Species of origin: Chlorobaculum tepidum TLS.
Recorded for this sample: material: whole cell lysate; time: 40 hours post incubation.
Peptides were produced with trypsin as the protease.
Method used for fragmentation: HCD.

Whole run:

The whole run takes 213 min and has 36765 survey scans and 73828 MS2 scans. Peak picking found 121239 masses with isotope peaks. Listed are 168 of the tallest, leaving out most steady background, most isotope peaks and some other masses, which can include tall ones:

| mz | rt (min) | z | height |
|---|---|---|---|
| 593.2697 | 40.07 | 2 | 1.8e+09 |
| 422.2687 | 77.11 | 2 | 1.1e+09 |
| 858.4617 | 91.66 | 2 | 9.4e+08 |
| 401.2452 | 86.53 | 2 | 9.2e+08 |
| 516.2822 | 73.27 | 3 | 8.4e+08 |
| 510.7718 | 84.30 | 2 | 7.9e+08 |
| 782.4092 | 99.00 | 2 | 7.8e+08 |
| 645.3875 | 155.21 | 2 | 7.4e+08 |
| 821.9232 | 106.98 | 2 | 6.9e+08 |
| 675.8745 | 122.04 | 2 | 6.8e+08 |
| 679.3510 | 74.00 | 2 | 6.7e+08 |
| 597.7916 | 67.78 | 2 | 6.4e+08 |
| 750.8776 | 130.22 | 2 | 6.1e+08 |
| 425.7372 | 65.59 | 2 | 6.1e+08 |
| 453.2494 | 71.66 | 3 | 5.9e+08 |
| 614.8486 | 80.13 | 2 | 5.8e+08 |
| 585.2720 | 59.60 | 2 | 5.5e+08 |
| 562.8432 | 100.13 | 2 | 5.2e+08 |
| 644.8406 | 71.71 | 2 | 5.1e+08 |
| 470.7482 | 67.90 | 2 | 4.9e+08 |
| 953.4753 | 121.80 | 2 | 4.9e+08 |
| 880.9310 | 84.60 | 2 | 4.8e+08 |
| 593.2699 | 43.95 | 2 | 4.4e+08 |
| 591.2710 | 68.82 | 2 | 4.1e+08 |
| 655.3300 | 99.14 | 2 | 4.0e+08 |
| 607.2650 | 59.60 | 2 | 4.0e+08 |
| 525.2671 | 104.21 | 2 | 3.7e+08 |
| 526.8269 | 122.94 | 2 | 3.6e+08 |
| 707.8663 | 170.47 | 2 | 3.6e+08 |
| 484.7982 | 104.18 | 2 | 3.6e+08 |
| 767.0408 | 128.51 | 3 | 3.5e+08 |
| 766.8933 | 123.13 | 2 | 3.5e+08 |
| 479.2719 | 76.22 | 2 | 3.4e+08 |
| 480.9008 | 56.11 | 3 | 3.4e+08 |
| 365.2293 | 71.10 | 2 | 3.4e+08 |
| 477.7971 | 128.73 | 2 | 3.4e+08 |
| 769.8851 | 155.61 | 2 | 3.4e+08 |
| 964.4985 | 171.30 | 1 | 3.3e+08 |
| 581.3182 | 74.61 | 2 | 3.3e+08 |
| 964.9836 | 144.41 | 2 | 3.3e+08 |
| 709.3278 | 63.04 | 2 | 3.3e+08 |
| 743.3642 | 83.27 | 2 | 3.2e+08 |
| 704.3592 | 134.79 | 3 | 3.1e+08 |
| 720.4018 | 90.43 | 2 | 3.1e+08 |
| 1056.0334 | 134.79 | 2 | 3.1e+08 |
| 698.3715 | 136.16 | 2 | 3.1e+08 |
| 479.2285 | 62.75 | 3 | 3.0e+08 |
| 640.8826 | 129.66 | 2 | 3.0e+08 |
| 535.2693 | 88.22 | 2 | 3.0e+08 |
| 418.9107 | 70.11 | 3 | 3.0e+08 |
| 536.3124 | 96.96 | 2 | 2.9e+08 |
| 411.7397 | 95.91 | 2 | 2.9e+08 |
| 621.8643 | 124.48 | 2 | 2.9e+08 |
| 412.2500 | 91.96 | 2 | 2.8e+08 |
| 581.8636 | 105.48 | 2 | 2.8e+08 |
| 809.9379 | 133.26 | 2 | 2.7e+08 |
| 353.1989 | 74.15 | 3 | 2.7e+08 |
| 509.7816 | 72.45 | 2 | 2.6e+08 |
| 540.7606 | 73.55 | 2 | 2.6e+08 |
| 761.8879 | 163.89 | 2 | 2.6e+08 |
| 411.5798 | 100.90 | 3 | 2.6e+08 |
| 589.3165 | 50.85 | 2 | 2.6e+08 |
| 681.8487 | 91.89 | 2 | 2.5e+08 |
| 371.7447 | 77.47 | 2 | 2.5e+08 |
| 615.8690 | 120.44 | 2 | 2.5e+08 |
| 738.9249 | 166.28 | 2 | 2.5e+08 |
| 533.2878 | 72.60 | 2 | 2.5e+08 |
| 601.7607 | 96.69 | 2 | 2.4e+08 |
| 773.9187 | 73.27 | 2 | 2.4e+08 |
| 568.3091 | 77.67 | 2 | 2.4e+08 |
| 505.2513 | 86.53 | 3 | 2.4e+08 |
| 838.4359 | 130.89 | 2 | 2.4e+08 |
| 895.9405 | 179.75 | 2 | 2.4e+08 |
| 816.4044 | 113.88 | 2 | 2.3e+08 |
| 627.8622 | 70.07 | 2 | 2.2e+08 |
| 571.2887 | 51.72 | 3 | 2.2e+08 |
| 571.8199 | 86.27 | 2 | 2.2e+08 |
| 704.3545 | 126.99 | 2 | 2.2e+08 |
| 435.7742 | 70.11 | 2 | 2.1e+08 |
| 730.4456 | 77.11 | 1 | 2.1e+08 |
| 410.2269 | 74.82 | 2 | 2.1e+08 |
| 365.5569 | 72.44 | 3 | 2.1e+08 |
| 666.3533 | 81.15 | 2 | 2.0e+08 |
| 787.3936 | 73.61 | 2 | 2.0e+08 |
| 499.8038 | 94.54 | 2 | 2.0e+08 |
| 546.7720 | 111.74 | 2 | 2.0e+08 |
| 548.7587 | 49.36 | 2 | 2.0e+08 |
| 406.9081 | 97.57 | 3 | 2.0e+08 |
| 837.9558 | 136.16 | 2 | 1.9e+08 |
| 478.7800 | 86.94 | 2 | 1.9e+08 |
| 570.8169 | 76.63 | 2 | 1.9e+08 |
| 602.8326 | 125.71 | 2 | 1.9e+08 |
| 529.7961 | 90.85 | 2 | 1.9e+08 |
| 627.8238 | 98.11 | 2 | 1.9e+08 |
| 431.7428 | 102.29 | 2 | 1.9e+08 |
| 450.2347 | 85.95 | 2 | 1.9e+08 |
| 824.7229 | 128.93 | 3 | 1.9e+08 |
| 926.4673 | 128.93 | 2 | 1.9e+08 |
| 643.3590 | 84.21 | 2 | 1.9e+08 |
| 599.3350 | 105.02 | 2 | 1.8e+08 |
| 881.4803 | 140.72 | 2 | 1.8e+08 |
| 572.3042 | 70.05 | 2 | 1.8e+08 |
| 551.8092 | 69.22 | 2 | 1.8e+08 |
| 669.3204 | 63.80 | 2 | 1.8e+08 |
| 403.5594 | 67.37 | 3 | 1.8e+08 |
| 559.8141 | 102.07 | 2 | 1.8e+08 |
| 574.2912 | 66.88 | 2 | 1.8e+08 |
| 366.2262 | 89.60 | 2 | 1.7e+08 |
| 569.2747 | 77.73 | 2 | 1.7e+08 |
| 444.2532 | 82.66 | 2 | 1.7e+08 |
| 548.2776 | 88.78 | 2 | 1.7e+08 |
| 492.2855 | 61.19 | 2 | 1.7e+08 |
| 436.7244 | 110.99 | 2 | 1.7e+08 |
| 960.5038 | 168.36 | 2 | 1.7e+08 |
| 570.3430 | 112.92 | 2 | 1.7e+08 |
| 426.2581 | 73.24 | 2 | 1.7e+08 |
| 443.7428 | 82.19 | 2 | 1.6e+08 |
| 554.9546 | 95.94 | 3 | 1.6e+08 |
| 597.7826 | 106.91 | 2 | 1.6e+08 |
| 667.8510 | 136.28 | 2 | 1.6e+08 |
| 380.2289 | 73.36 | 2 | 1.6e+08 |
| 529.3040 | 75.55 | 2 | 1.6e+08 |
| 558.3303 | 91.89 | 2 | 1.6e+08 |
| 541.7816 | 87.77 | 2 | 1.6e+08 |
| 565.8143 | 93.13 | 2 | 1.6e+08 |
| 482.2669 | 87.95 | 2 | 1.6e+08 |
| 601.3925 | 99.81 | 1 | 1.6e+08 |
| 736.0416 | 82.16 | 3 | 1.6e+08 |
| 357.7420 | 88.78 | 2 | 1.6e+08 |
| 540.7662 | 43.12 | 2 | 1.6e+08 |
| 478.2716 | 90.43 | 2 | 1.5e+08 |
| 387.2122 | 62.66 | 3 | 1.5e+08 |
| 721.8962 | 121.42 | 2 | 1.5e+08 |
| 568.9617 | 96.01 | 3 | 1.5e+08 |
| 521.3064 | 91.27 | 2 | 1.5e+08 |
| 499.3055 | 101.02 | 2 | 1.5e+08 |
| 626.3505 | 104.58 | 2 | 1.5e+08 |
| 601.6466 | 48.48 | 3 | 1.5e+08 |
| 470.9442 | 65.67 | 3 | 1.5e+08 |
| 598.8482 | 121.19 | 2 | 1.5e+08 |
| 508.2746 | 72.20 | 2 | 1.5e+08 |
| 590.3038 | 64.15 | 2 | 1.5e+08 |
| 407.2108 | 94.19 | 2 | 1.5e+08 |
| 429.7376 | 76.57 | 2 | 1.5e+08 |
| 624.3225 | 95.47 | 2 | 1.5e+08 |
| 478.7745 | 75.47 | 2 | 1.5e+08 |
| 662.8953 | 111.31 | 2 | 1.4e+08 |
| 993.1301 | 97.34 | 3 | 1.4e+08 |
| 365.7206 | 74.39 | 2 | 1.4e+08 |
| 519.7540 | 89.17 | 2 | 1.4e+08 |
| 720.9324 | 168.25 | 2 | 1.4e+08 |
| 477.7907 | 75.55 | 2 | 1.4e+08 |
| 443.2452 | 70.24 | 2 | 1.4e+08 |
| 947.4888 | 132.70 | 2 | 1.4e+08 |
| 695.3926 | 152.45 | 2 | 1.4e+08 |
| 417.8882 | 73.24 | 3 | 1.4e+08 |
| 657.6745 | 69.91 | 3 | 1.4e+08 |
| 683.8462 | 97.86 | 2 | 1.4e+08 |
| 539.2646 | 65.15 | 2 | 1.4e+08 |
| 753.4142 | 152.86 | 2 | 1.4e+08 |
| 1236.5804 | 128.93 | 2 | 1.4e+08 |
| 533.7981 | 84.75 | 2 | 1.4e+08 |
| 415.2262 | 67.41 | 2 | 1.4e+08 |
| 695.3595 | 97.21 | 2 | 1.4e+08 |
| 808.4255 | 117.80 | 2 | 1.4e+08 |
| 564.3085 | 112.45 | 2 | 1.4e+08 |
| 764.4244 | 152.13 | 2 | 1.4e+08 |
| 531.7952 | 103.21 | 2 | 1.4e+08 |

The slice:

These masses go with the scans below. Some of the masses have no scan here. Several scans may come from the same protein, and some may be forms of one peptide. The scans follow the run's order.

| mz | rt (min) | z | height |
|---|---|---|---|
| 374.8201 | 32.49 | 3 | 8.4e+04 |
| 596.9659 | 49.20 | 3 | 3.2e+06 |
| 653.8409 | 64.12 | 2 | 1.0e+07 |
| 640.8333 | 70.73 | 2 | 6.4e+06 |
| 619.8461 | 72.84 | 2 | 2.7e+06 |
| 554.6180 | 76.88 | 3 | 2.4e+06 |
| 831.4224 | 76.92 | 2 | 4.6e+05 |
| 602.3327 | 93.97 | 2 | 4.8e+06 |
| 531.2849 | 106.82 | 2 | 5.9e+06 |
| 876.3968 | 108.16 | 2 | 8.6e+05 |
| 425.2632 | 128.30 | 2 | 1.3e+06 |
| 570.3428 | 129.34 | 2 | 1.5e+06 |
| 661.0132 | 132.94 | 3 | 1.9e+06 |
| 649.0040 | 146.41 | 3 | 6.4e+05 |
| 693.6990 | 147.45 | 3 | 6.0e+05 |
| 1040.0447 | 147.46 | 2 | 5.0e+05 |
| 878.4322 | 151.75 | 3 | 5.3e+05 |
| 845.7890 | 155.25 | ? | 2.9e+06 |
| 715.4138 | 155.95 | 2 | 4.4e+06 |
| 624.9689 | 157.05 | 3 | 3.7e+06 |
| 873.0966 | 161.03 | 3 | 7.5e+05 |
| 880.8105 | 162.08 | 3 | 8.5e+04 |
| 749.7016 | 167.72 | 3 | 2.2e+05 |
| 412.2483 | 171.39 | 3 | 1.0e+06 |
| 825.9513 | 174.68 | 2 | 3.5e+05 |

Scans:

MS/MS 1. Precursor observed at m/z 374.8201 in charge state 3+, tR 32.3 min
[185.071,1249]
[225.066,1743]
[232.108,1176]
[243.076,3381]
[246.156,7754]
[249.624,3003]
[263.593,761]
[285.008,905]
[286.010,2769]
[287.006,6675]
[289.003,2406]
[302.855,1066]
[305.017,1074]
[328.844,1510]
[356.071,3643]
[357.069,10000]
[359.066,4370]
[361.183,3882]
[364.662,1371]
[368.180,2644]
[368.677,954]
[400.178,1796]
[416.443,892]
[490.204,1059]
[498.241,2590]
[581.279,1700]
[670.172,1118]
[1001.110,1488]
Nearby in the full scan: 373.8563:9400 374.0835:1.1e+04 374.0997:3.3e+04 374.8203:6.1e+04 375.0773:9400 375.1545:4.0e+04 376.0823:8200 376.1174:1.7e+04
Suggested sequence: unidentified

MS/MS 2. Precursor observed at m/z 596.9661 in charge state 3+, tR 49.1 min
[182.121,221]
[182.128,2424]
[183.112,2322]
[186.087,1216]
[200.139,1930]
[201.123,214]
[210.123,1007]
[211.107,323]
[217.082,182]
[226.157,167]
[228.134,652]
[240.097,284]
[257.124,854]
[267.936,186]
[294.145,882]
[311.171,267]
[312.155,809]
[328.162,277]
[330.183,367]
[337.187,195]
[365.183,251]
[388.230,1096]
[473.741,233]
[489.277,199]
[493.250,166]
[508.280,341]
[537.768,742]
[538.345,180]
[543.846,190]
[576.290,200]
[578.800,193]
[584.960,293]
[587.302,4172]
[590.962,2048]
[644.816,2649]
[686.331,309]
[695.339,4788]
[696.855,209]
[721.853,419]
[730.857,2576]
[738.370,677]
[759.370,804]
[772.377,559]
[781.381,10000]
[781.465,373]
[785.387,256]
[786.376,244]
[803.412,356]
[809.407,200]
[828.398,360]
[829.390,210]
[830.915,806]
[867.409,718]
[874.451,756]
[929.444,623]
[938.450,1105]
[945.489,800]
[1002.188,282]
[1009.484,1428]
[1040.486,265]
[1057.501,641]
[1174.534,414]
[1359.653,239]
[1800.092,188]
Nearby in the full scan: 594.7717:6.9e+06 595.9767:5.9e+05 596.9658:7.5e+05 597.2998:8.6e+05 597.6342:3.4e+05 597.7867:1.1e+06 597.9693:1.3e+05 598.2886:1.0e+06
Suggested sequence: QVTATDVQTGERDNVR [near certain]
From: Translocation and assembly module TamB C-terminal domain-containing protein (CT0208, Q8KFW2)
Annotation:
781.381: y14++
695.339: y12++
587.302: y10++
644.816: y11++
730.857: y13++
183.112: internal VT-H2O
590.962: p-H2O+++
200.139: a2
388.230: y3
210.123: b2-H2O
312.155: b3-NH3
830.915: y15++
537.768: y9++
228.134: b2
1057.501: y9-NH3
929.444: y8-NH3
772.377: y14-H2O++
721.853: y13-H2O++
330.183: y5++
828.398: y7-NH3
211.107: b2-NH3
686.331: y12-H2O++
311.171: b3-H2O
473.741: y8++
201.123: internal VT
217.082: internal TD
Likely also present: NAAAETETLM(ox)K (2+), giving b2 186.087, b3 257.124, y2 294.145, b4 328.162, y4 508.280, y6 738.370, y7 867.409, y8 938.450, y9 1009.484

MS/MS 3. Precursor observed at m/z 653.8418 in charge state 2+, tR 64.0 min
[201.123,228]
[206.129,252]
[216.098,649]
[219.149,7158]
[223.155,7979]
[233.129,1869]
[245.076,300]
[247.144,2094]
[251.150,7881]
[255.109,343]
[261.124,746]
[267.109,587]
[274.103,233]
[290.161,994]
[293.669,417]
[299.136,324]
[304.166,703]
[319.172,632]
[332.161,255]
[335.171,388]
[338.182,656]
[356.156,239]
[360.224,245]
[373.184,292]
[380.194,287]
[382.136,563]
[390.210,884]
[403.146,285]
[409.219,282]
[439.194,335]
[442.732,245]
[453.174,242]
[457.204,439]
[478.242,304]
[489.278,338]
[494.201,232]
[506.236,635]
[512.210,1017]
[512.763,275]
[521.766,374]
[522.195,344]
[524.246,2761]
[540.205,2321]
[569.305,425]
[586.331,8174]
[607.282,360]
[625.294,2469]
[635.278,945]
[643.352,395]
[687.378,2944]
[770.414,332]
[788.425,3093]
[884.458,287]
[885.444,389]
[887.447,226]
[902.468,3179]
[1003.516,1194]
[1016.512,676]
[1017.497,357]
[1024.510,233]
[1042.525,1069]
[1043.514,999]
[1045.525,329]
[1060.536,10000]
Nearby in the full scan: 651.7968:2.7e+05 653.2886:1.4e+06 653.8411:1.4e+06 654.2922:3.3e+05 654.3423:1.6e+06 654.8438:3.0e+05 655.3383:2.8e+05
Suggested sequence: FVGTNTTPVAGSR [near certain]
From: Translocation and assembly module TamB C-terminal domain-containing protein (CT0208, Q8KFW2)
Annotation:
1060.536: y11
586.331: y6
219.149: a2
902.468: y9
788.425: y8
687.378: y7
247.144: b2
1003.516: y10
1042.525: y11-H2O
1043.514: y11-NH3
390.210: y4
304.166: b3
216.098: internal TN
319.172: y3
569.305: y6-NH3
293.669: y6++
885.444: y9-NH3
521.766: y11-H2O++
489.278: y5
770.414: y8-H2O
1045.525: b11
373.184: y4-NH3
884.458: y9-H2O
442.732: y9-H2O++

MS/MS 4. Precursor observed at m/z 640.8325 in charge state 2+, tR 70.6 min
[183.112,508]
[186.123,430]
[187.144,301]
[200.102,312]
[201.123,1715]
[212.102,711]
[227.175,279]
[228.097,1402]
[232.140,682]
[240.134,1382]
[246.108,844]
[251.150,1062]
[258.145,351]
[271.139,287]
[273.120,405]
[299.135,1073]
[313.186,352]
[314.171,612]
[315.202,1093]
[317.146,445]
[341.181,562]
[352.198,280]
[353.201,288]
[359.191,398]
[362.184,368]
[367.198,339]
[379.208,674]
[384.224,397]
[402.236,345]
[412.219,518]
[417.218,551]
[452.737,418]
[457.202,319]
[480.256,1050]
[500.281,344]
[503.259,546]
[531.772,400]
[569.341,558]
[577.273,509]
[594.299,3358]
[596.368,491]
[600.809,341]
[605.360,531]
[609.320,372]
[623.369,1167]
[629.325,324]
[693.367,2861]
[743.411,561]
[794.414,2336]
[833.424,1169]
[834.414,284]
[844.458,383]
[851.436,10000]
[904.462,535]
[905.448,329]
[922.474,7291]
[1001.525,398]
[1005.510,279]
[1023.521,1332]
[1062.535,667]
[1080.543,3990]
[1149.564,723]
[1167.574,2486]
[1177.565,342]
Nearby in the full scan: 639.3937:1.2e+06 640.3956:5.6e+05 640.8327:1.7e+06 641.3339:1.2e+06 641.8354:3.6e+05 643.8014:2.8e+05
Suggested sequence: LSGTAGTVNTFGR [near certain]
From: Translocation and assembly module TamB C-terminal domain-containing protein (CT0208, Q8KFW2)
Annotation:
851.436: y8
922.474: y9
1080.543: y11
594.299: y5
693.367: y6
1167.574: y12
794.414: y7
201.123: b2
228.097: internal SGT-H2O
240.134: b3-H2O
1023.521: y10
833.424: y8-H2O
480.256: y4
246.108: internal SGT
1149.564: y12-H2O
232.140: y2
379.208: y3
1062.535: y11-H2O
341.181: b4-H2O
417.218: y8-H2O++
503.259: y10-H2O++
904.462: y9-H2O
412.219: b5-H2O
577.273: y5-NH3
183.112: b2-H2O
317.146: internal SGTA
452.737: y9-H2O++
531.772: y11-H2O++
359.191: b4
362.184: y3-NH3
258.145: b3
905.448: y9-NH3
834.414: y8-NH3
1005.510: y10-H2O

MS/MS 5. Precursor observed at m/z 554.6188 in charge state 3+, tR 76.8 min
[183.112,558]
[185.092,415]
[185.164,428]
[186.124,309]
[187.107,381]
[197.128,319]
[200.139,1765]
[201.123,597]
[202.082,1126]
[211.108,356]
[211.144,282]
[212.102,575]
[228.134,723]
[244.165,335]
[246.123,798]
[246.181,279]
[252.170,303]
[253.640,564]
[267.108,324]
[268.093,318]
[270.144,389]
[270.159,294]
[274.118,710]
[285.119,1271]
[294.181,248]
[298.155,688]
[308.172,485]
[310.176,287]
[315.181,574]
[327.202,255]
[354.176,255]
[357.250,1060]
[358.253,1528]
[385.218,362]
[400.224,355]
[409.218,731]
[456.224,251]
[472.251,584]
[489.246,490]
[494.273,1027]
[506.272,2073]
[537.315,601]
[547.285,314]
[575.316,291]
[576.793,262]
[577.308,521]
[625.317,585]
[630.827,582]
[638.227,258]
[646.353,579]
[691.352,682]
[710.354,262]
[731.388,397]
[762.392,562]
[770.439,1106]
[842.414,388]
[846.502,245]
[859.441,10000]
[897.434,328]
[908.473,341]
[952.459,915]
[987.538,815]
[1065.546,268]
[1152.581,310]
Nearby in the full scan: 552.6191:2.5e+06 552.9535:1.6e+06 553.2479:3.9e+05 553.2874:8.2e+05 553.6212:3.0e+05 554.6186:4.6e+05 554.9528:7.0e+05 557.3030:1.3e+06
Suggested sequence: NSTVSWKPANAPAYR [near certain]
From: Translocation and assembly module TamB C-terminal domain-containing protein (CT0208, Q8KFW2)
Annotation:
859.441: y8
506.272: y4
285.119: b3-H2O
202.082: b2
494.273: y9++
987.538: y9
246.123: internal SW-CO
409.218: y3
274.118: internal SW
691.352: y6
201.123: internal TV
630.827: y11++
315.181: internal WK
253.640: y4++
762.392: y7
183.112: internal TV-H2O
577.308: y5
489.246: y4-NH3
842.414: y8-NH3
187.107: internal VS
354.176: internal PANA
Likely also present: NIVSPSIGNATHPAER (3+), giving b2 228.134, b3 327.202, y4 472.251, y6 710.354, y9 952.459, y10 1065.546, y11 1152.581

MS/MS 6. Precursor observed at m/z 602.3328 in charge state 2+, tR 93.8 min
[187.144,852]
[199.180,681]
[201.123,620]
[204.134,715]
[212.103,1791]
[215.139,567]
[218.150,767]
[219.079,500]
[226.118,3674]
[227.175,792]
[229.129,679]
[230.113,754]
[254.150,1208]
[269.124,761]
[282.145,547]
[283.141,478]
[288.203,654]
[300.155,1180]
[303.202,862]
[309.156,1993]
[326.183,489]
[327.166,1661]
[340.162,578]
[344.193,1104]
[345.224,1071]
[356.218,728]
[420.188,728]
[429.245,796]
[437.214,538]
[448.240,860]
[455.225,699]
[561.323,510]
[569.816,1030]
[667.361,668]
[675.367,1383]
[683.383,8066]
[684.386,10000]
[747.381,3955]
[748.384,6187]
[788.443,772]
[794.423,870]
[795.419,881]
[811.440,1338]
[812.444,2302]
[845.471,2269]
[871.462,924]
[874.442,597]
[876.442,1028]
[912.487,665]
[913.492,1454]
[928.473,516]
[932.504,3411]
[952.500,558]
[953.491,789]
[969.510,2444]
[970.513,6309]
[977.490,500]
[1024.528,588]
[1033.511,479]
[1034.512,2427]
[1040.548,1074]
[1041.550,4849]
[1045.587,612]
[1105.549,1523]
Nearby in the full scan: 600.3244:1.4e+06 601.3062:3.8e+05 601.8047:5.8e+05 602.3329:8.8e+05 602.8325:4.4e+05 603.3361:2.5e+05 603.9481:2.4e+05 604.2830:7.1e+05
Suggested sequence: GTLSGINLTEAK [very likely]
From: Translocation and assembly module TamB C-terminal domain-containing protein (CT0208, Q8KFW2)
Annotation:
932.504: y9
845.471: y8
675.367: y6
254.150: b3-H2O
448.240: y4
788.443: y7
218.150: y2
201.123: y2-NH3
1045.587: y10
561.323: y5

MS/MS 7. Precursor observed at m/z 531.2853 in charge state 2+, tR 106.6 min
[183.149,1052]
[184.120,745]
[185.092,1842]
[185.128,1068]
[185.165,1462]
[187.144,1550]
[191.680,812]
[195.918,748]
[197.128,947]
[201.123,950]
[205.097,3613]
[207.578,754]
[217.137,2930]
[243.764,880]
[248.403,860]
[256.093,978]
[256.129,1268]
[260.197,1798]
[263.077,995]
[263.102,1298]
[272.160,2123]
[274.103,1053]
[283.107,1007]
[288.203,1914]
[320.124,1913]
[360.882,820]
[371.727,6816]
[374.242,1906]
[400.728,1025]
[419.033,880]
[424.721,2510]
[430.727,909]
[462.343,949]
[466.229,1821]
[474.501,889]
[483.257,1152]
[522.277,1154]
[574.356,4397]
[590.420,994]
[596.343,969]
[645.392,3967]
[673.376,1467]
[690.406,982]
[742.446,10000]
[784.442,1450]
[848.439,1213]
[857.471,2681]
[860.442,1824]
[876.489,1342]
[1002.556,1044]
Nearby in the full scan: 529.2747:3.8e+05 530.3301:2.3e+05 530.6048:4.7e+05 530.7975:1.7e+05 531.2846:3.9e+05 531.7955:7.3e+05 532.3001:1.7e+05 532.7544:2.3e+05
Suggested sequence: GFDPASLNIK [near certain]
From: Translocation and assembly module TamB C-terminal domain-containing protein (CT0208, Q8KFW2)
Annotation:
742.446: y7
371.727: y7++
574.356: y5
645.392: y6
205.097: b2
857.471: y8
272.160: internal ASL
320.124: b3
374.242: y3
260.197: y2
263.102: internal FD
256.129: internal PAS
522.277: p-H2O++
483.257: internal PASLN
596.343: internal PASLNI
201.123: internal SL

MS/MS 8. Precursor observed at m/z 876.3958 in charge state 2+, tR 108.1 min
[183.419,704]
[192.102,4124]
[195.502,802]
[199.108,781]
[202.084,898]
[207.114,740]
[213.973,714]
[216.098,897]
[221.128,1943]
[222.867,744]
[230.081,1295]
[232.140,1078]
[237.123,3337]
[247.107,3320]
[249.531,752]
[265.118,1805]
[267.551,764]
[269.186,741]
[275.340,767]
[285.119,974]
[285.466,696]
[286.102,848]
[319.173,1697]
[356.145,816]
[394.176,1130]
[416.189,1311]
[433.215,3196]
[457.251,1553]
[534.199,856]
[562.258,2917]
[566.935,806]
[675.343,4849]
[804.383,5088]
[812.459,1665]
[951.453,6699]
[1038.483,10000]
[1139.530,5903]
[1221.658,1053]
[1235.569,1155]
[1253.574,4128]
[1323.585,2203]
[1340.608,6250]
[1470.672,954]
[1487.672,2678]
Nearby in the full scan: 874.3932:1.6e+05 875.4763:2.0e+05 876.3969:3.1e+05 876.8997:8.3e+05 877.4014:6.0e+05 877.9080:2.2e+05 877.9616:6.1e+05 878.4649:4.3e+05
Suggested sequence: YTFSNTSFELENSGR [near certain]
From: Translocation and assembly module TamB C-terminal domain-containing protein (CT0208, Q8KFW2)
Annotation:
1038.483: y9
951.453: y8
1340.608: y12
1139.530: y10
804.383: y7
675.343: y6
1253.574: y11
237.123: a2
247.107: b2-H2O
433.215: y4
562.258: y5
1487.672: y13
1323.585: y12-NH3
265.118: b2
319.173: y3
416.189: y4-NH3
1235.569: y11-H2O
394.176: b3-H2O
232.140: y2
202.084: internal SN
216.098: internal NT

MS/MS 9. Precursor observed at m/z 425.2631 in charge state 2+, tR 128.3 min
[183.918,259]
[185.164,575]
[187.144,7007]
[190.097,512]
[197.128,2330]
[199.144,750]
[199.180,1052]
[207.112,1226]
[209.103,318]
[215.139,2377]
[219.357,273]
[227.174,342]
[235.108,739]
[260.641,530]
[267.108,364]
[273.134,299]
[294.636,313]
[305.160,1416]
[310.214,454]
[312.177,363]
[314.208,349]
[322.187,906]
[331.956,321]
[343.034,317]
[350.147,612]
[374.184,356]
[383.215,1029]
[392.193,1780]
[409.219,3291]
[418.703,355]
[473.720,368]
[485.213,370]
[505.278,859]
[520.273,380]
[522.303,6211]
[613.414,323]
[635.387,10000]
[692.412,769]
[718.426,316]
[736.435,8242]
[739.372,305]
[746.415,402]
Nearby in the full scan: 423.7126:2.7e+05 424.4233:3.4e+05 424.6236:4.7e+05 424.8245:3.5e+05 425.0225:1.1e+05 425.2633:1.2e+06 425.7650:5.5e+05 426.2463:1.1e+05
Suggested sequence: ITLLSFR [near certain]
From: Translocation and assembly module TamB C-terminal domain-containing protein (CT0208, Q8KFW2)
Annotation:
635.387: y5
736.435: y6
187.144: a2
522.303: y4
409.219: y3
215.139: b2
197.128: b2-H2O
392.193: y3-NH3
305.160: y2-NH3
207.112: internal SF-CO
199.180: internal LL-CO
322.187: y2
505.278: y4-NH3
235.108: internal SF
310.214: b3-H2O
314.208: internal LLS
227.174: internal LL
718.426: y6-H2O

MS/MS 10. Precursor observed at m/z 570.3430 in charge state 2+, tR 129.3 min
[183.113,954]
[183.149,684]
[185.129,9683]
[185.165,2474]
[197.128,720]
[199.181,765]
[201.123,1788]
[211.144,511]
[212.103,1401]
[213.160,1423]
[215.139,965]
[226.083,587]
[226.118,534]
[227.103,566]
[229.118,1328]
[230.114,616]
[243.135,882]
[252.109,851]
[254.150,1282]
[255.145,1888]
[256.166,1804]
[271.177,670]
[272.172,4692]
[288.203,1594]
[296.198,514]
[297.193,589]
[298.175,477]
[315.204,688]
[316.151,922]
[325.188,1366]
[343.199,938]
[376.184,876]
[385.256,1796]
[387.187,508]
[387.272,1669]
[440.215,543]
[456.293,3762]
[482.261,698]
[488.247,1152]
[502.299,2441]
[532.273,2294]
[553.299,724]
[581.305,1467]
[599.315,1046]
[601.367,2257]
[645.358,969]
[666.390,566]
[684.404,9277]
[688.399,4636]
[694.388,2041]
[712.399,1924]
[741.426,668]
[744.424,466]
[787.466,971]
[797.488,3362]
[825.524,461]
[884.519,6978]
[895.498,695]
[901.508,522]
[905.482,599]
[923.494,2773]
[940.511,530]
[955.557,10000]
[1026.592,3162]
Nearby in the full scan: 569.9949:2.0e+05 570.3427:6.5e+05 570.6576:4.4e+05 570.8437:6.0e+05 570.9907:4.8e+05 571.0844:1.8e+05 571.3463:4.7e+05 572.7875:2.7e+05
Suggested sequence: LAASLDLAIPR [near certain]
From: Translocation and assembly module TamB C-terminal domain-containing protein (CT0208, Q8KFW2)
Annotation:
955.557: y9
185.129: b2
884.519: y8
272.172: y2
456.293: y4
797.488: y7
1026.592: y10
255.145: y2-NH3
256.166: b3
385.256: y3
201.123: internal SL
212.103: internal AAS-H2O
325.188: b4-H2O
229.118: internal LD
183.113: internal SL-H2O
343.199: b4
316.151: internal SLD
553.299: b6-H2O
315.204: a4
183.149: internal IP-CO
230.114: internal AAS
211.144: internal IP
387.187: internal ASLD

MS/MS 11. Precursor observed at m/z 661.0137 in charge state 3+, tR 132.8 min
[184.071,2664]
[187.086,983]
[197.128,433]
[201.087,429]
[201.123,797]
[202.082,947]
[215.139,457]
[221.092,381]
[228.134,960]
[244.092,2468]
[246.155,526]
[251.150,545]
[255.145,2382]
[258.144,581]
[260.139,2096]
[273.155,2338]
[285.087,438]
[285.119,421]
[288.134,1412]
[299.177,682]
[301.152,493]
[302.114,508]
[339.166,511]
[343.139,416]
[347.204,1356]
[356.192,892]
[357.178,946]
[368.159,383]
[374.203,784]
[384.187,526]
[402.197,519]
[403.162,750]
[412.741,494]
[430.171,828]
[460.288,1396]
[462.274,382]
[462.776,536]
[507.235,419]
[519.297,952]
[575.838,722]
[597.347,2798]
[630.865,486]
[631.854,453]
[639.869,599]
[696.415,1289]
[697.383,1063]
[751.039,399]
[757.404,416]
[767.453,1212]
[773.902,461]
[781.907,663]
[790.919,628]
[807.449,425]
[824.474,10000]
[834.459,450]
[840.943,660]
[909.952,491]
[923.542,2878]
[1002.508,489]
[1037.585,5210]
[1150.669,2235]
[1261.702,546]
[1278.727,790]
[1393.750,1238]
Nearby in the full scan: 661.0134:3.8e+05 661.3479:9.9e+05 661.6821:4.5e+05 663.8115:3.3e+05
Suggested sequence: GSGVTWDQLNVGAVHLTAR [near certain]
From: Translocation and assembly module TamB C-terminal domain-containing protein (CT0208, Q8KFW2)
Annotation:
824.474: y8
1037.585: y10
923.542: y9
597.347: y5
184.071: b3-H2O
244.092: internal DQ
273.155: a4
1150.669: y11
260.139: internal TW-CO
288.134: internal TW
460.288: y4
347.204: y3
696.415: y6
1393.750: y13
767.453: y7
697.383: y13++
228.134: internal LN
519.297: y10++
202.082: b3
357.178: internal DQL
356.192: internal QLN
430.171: internal WDQ
201.123: internal VT
1278.727: y12
374.203: a5
403.162: internal TWD
575.838: y11++
299.177: y5++
781.907: y14-NH3++
840.943: y15++
639.869: y12++
258.144: internal GVT
1261.702: y12-NH3
251.150: internal HL
384.187: b5-H2O
246.155: y2
402.197: b5
302.114: internal WD
412.741: y8++
301.152: b4
630.865: y12-H2O++
215.139: internal LT
197.128: internal LT-H2O
807.449: y8-NH3
462.274: y9++

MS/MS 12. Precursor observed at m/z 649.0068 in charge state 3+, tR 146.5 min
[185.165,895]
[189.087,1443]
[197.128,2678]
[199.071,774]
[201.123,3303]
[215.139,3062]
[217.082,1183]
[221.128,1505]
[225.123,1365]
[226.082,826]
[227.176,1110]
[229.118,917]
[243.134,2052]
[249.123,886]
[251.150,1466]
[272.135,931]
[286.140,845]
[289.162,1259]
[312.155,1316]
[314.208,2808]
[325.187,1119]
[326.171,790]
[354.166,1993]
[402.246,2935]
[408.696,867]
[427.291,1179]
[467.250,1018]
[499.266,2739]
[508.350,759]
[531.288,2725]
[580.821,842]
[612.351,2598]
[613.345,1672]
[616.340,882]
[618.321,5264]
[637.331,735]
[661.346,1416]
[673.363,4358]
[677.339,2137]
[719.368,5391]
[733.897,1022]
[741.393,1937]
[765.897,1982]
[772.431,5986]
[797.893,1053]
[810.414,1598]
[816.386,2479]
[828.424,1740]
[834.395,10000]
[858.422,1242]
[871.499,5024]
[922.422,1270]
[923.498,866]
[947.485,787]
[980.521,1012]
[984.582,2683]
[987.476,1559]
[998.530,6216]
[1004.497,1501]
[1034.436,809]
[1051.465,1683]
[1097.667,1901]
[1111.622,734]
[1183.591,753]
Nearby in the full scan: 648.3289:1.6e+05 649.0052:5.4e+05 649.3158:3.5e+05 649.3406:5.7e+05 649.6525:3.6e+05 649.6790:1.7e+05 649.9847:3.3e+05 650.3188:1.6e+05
Suggested sequence: TFIHIESLGIDTSELNR [near certain]
From: Translocation and assembly module TamB C-terminal domain-containing protein (CT0208, Q8KFW2)
Annotation:
834.395: y7
998.530: b9
719.368: y6
618.321: y5
201.123: internal SL
215.139: internal IE-CO
402.246: y3
499.266: b4
531.288: y4
612.351: b5
816.386: y7-H2O
243.134: internal IE
741.393: b6
828.424: b7
810.414: b7-H2O
987.476: y9-NH3
221.128: a2
1004.497: y9
251.150: internal IH
189.087: internal TS
225.123: internal IE-H2O
289.162: y2
217.082: internal ES
980.521: b9-H2O
272.135: y2-NH3
229.118: internal ID
249.123: b2
408.696: y7-H2O++
923.498: b8-H2O
286.140: internal GID
947.485: y8
199.071: internal ES-H2O
1111.622: b10

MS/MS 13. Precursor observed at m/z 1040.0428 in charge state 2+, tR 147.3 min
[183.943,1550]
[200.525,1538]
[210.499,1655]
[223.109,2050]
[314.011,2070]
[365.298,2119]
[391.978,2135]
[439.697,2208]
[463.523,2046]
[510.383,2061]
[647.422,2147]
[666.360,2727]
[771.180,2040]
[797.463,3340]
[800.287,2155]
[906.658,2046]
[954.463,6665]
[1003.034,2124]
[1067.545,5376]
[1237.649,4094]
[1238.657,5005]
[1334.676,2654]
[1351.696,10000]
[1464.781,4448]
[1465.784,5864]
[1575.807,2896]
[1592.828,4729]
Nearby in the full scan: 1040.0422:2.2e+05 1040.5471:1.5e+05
Suggested sequence: GTQSLQLNGLLSNSVSGTFR [very likely]
From: Translocation and assembly module TamB C-terminal domain-containing protein (CT0208, Q8KFW2)
Annotation:
1351.696: y13
954.463: y9
1465.784: y14 M+1
1067.545: y10
1238.657: y12 M+1
1592.828: y15
1464.781: y14
1237.649: y12
1575.807: y15-NH3
666.360: y6
1334.676: y13-NH3
1003.034: y19-NH3++

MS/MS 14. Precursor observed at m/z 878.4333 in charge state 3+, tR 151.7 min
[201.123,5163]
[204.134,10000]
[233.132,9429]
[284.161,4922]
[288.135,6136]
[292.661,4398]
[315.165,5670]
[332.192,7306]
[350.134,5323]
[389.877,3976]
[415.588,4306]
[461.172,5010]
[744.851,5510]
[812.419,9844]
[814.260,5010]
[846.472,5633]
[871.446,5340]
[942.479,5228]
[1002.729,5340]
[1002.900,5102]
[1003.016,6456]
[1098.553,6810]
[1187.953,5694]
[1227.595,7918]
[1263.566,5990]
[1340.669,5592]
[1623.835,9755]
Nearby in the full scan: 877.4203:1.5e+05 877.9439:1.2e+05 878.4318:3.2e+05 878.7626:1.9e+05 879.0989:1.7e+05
Suggested sequence: GTFSDLEM(ox)LPVSIEHDGSSVALQGK [very likely]
From: Translocation and assembly module TamB C-terminal domain-containing protein (CT0208, Q8KFW2)
Annotation:
204.134: y2
812.419: y16++
1623.835: y16
1227.595: y12
332.192: y3
1098.553: y11
288.135: b3-H2O
315.165: y3-NH3
846.472: y9
1340.669: y13
350.134: internal FSD
942.479: y18++
201.123: internal SI
284.161: internal PVS

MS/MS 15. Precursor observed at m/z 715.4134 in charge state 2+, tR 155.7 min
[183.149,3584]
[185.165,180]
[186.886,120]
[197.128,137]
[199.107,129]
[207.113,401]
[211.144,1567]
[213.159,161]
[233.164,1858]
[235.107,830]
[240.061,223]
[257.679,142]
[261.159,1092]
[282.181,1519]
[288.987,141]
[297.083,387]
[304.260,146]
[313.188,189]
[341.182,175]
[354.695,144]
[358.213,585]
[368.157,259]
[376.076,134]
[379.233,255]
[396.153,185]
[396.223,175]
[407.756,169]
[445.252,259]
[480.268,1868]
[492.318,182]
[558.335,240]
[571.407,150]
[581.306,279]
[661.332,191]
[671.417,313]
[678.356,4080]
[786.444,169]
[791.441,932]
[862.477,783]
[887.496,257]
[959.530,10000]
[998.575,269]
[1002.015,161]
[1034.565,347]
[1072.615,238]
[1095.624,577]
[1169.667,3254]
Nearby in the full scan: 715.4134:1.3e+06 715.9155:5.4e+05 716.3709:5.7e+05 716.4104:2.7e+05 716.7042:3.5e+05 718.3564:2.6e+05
Suggested sequence: FIPIPALPSGVYR [near certain]
From: Translocation and assembly module TamB C-terminal domain-containing protein (CT0208, Q8KFW2)
Annotation:
959.530: y9
678.356: y6
183.149: internal IP-CO
1169.667: y11
480.268: y9++
233.164: a2
211.144: internal IP
282.181: internal IPA
261.159: b2
791.441: y7
862.477: y8
358.213: b3
581.306: y5
379.233: internal PIPA
1072.615: y10
661.332: y6-NH3
492.318: internal PIPAL
396.223: y7++
341.182: internal PSGV

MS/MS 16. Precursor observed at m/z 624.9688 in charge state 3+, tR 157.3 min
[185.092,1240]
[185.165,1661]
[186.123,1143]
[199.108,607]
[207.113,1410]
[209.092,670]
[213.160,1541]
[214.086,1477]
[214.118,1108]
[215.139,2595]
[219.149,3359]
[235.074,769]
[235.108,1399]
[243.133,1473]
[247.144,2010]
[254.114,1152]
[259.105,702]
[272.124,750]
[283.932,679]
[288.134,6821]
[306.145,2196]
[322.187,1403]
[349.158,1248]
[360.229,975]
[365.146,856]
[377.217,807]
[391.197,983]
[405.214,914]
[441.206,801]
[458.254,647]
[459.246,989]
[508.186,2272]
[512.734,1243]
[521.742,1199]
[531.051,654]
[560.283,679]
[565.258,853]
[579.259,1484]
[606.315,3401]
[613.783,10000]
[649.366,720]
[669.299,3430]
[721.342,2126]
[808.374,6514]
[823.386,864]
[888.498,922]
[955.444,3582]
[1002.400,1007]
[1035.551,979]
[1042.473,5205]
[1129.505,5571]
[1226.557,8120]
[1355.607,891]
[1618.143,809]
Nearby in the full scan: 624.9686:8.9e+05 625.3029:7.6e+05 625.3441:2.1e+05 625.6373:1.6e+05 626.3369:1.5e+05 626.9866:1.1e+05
Suggested sequence: ASFVLEPSSFSDFHFR [near certain]
From: Translocation and assembly module TamB C-terminal domain-containing protein (CT0208, Q8KFW2)
Annotation:
613.783: y10++
1226.557: y10
288.134: b3-H2O
808.374: y6
1129.505: y9
1042.473: y8
955.444: y7
669.299: y11-H2O++
606.315: y4
219.149: internal FV-CO
215.139: internal LE-CO
306.145: b3
721.342: y5
247.144: internal FV
185.165: internal VL-CO
213.160: internal VL
243.133: internal LE
207.113: internal SF-CO
322.187: y2
235.108: internal SF
512.734: y8-H2O++
185.092: internal PS
521.742: y8++
254.114: internal PSS-H2O
459.246: y3
360.229: internal FVL
405.214: b4
1355.607: y11
565.258: y9++
377.217: a4
272.124: internal PSS

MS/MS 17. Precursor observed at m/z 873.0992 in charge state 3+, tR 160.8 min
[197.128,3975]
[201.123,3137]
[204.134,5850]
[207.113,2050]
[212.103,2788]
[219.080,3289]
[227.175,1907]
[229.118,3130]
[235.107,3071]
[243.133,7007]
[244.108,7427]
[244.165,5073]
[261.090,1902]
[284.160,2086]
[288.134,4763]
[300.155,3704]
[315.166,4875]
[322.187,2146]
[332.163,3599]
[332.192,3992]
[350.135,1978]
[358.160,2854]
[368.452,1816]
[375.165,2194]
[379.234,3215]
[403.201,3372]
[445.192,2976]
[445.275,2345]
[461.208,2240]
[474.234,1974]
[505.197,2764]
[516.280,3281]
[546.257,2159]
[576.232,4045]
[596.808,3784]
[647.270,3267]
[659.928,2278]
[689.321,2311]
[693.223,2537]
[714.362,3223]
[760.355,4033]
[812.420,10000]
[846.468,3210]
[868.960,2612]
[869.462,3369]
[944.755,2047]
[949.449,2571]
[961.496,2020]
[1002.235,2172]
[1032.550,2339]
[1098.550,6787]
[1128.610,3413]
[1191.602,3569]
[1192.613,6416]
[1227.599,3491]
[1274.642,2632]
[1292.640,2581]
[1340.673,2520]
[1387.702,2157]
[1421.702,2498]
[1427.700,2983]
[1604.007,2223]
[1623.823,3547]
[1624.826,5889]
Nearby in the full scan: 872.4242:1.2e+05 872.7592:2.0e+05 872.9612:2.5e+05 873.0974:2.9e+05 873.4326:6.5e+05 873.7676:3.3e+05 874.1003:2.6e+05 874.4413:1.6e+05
Compared with scan 14, the neutral mass is about 16.00 Da lighter. The peaks in common include scan 14's y2, y3, y9, y11, y12, y13, y16 and y16++.
Suggested sequence: GTFSDLEMLPVSIEHDGSSVALQGK [very likely]
From: Translocation and assembly module TamB C-terminal domain-containing protein (CT0208, Q8KFW2)
Annotation:
812.420: y16++
1098.550: y11
1624.826: y16 M+1
204.134: y2
315.166: y3-NH3
288.134: b3-H2O
332.192: y3
1623.823: y16
1227.599: y12
869.462: y17++ M+1
714.362: y14++
846.468: y9
1427.700: y14
445.192: internal SDLE
358.160: internal DLE
868.960: y17++
949.449: b18-H2O++
1340.673: y13
445.275: y4
375.165: b4-H2O
284.160: internal PVS
961.496: y10
350.135: internal FSD

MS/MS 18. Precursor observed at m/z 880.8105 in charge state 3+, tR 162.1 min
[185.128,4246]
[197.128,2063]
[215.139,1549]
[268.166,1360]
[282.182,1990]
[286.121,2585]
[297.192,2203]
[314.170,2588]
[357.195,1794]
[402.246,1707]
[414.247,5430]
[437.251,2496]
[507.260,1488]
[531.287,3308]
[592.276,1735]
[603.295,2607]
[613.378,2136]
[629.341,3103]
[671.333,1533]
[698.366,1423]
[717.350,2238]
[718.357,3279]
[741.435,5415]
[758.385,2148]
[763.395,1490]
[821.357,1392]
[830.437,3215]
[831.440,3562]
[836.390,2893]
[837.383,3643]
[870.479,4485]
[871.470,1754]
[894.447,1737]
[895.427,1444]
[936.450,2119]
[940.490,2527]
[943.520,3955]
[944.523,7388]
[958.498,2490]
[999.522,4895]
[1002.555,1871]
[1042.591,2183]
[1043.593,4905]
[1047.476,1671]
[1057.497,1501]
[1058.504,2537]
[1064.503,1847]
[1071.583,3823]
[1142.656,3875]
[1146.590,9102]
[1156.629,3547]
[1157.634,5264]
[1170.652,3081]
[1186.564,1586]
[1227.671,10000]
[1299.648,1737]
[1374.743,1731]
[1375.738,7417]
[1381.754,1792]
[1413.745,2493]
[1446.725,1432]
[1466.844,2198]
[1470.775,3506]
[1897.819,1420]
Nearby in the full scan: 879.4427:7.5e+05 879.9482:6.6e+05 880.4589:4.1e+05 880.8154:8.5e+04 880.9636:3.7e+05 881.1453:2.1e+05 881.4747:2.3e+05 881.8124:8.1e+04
Suggested sequence: LRFPDEVTLVGPGIFEEGAAKPAAR [near certain]
From: Translocation and assembly module TamB C-terminal domain-containing protein (CT0208, Q8KFW2)
Annotation:
1227.671: b11
1146.590: y11
414.247: y4
741.435: y8
1043.593: a9
999.522: y10
870.479: y9
1142.656: a10
1071.583: b9
1470.775: y15
629.341: b5
1170.652: b10
940.490: b8-H2O
1413.745: y14
958.498: b8
297.192: internal AKP
758.385: b6
613.378: y6
1381.754: b13
698.366: y14-H2O++
268.166: internal PGI
Likely also present: MGPVFANVILADEINR (2+), giving b3 286.121, y3 402.246, y4 531.287, b6 603.295, y6 717.350, y7 830.437, y8 943.520, y9 1042.591, y10 1156.629, y12 1374.743

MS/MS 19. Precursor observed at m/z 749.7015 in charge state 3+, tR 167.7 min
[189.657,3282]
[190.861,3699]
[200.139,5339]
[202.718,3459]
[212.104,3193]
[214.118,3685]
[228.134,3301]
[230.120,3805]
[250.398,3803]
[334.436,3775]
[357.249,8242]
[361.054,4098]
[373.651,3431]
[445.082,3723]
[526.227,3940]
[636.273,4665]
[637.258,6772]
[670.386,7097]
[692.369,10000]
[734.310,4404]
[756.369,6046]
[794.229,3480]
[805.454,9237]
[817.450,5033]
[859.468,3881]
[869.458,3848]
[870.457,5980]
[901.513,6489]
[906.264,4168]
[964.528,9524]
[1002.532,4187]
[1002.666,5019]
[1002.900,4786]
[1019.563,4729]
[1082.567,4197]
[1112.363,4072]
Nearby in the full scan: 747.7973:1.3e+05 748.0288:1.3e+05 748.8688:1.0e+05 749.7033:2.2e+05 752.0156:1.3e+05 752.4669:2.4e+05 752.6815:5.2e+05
Suggested sequence: QSSHVDPNADLNVISM(ox)LFSR via the M+1 peak [toss-up]
From: Translocation and assembly module TamB C-terminal domain-containing protein (CT0208, Q8KFW2), if the peptide is right
Annotation:
692.369: y6-CH4SO
805.454: y7-CH4SO
637.258: b6-NH3
756.369: y6
870.457: y7 M+1
636.273: b6-H2O
734.310: b7-NH3
1082.567: y9
526.227: b10++
869.458: y7

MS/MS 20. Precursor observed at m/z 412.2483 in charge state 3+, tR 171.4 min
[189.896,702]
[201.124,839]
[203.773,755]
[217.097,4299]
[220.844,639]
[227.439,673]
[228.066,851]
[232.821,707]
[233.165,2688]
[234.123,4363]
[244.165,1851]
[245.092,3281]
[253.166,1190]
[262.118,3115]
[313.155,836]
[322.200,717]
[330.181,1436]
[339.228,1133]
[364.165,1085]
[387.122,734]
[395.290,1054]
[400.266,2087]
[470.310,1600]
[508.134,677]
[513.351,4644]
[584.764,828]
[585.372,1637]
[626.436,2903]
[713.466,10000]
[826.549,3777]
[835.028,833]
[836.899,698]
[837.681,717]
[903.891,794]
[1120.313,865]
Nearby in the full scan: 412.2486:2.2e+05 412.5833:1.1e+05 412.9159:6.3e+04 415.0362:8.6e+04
Suggested sequence: FNFLSLLRPK [near certain]
From: Translocation and assembly module TamB C-terminal domain-containing protein (CT0208, Q8KFW2)
Annotation:
713.466: y6
513.351: y4
234.123: a2
826.549: y7
245.092: b2-NH3
262.118: b2
626.436: y5
400.266: y3
244.165: y2
470.310: internal SLLR
201.124: internal LS

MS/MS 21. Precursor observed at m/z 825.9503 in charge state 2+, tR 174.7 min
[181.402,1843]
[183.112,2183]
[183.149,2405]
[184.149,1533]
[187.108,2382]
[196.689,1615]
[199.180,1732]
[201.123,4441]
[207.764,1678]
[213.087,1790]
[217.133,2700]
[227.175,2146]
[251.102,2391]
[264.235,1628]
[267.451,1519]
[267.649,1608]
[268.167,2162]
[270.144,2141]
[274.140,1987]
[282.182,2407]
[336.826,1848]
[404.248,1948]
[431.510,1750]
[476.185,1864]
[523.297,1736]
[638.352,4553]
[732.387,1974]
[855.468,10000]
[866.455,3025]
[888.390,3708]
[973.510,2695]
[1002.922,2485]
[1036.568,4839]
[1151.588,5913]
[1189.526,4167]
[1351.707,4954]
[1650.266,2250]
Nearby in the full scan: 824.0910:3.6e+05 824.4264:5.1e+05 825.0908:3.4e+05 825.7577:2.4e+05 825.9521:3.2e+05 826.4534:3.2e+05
Suggested sequence: LSVSIDGLDIFSGISK [very likely]
From: Translocation and assembly module TamB C-terminal domain-containing protein (CT0208, Q8KFW2)
Annotation:
1151.588: y11
1351.707: y13
1036.568: y10
638.352: y6
201.123: b2
866.455: y8
282.182: b3-H2O
183.112: b2-H2O
274.140: internal SVS
404.248: y4

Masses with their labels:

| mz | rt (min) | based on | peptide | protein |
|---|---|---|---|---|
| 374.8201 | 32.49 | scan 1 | unknown | - |
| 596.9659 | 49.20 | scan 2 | QVTATDVQTGERDNVR | Translocation and assembly module TamB C-terminal domain-containing protein (Q8KFW2) |
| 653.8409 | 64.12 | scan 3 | FVGTNTTPVAGSR | Translocation and assembly module TamB C-terminal domain-containing protein (Q8KFW2) |
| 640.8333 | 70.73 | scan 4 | LSGTAGTVNTFGR | Translocation and assembly module TamB C-terminal domain-containing protein (Q8KFW2) |
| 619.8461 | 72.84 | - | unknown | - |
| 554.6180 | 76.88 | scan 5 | NSTVSWKPANAPAYR | Translocation and assembly module TamB C-terminal domain-containing protein (Q8KFW2) |
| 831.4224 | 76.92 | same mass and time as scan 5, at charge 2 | NSTVSWKPANAPAYR | Translocation and assembly module TamB C-terminal domain-containing protein (Q8KFW2) |
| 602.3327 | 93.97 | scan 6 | GTLSGINLTEAK | Translocation and assembly module TamB C-terminal domain-containing protein (Q8KFW2) |
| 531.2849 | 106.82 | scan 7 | GFDPASLNIK | Translocation and assembly module TamB C-terminal domain-containing protein (Q8KFW2) |
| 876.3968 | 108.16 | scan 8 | YTFSNTSFELENSGR | Translocation and assembly module TamB C-terminal domain-containing protein (Q8KFW2) |
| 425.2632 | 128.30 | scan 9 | ITLLSFR | Translocation and assembly module TamB C-terminal domain-containing protein (Q8KFW2) |
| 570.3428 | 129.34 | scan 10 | LAASLDLAIPR | Translocation and assembly module TamB C-terminal domain-containing protein (Q8KFW2) |
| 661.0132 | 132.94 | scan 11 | GSGVTWDQLNVGAVHLTAR | Translocation and assembly module TamB C-terminal domain-containing protein (Q8KFW2) |
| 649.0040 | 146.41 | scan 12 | TFIHIESLGIDTSELNR | Translocation and assembly module TamB C-terminal domain-containing protein (Q8KFW2) |
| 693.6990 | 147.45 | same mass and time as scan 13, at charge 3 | GTQSLQLNGLLSNSVSGTFR | Translocation and assembly module TamB C-terminal domain-containing protein (Q8KFW2) |
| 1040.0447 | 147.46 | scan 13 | GTQSLQLNGLLSNSVSGTFR | Translocation and assembly module TamB C-terminal domain-containing protein (Q8KFW2) |
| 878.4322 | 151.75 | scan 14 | GTFSDLEM(ox)LPVSIEHDGSSVALQGK | Translocation and assembly module TamB C-terminal domain-containing protein (Q8KFW2) |
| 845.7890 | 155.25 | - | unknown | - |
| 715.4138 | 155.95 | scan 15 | FIPIPALPSGVYR | Translocation and assembly module TamB C-terminal domain-containing protein (Q8KFW2) |
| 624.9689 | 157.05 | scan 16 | ASFVLEPSSFSDFHFR | Translocation and assembly module TamB C-terminal domain-containing protein (Q8KFW2) |
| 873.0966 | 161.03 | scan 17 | GTFSDLEMLPVSIEHDGSSVALQGK | Translocation and assembly module TamB C-terminal domain-containing protein (Q8KFW2) |
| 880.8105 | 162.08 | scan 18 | LRFPDEVTLVGPGIFEEGAAKPAAR | Translocation and assembly module TamB C-terminal domain-containing protein (Q8KFW2) |
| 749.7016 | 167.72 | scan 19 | QSSHVDPNADLNVISM(ox)LFSR via the M+1 peak (uncertain) | Translocation and assembly module TamB C-terminal domain-containing protein (Q8KFW2), if the peptide is right |
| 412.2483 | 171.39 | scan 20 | FNFLSLLRPK | Translocation and assembly module TamB C-terminal domain-containing protein (Q8KFW2) |
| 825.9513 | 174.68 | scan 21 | LSVSIDGLDIFSGISK | Translocation and assembly module TamB C-terminal domain-containing protein (Q8KFW2) |

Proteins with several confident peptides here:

- Scans 2, 3, 4, 5, 6, 7, 8, 9, 10, 11, 12, 13, 14, 15, 16, 17, 18, 20 and 21: 18 peptides of Translocation and assembly module TamB C-terminal domain-containing protein (CT0208, Q8KFW2). These scans cover residues 62-86, 94-110, 160-174, 240-255, 263-292, 299-323, 545-570, 718-730, 746-756, 815-846, 882-900, 1226-1240, 1261-1276 and 1409-1421 of its 1505 residues. Scan 19 may belong here too.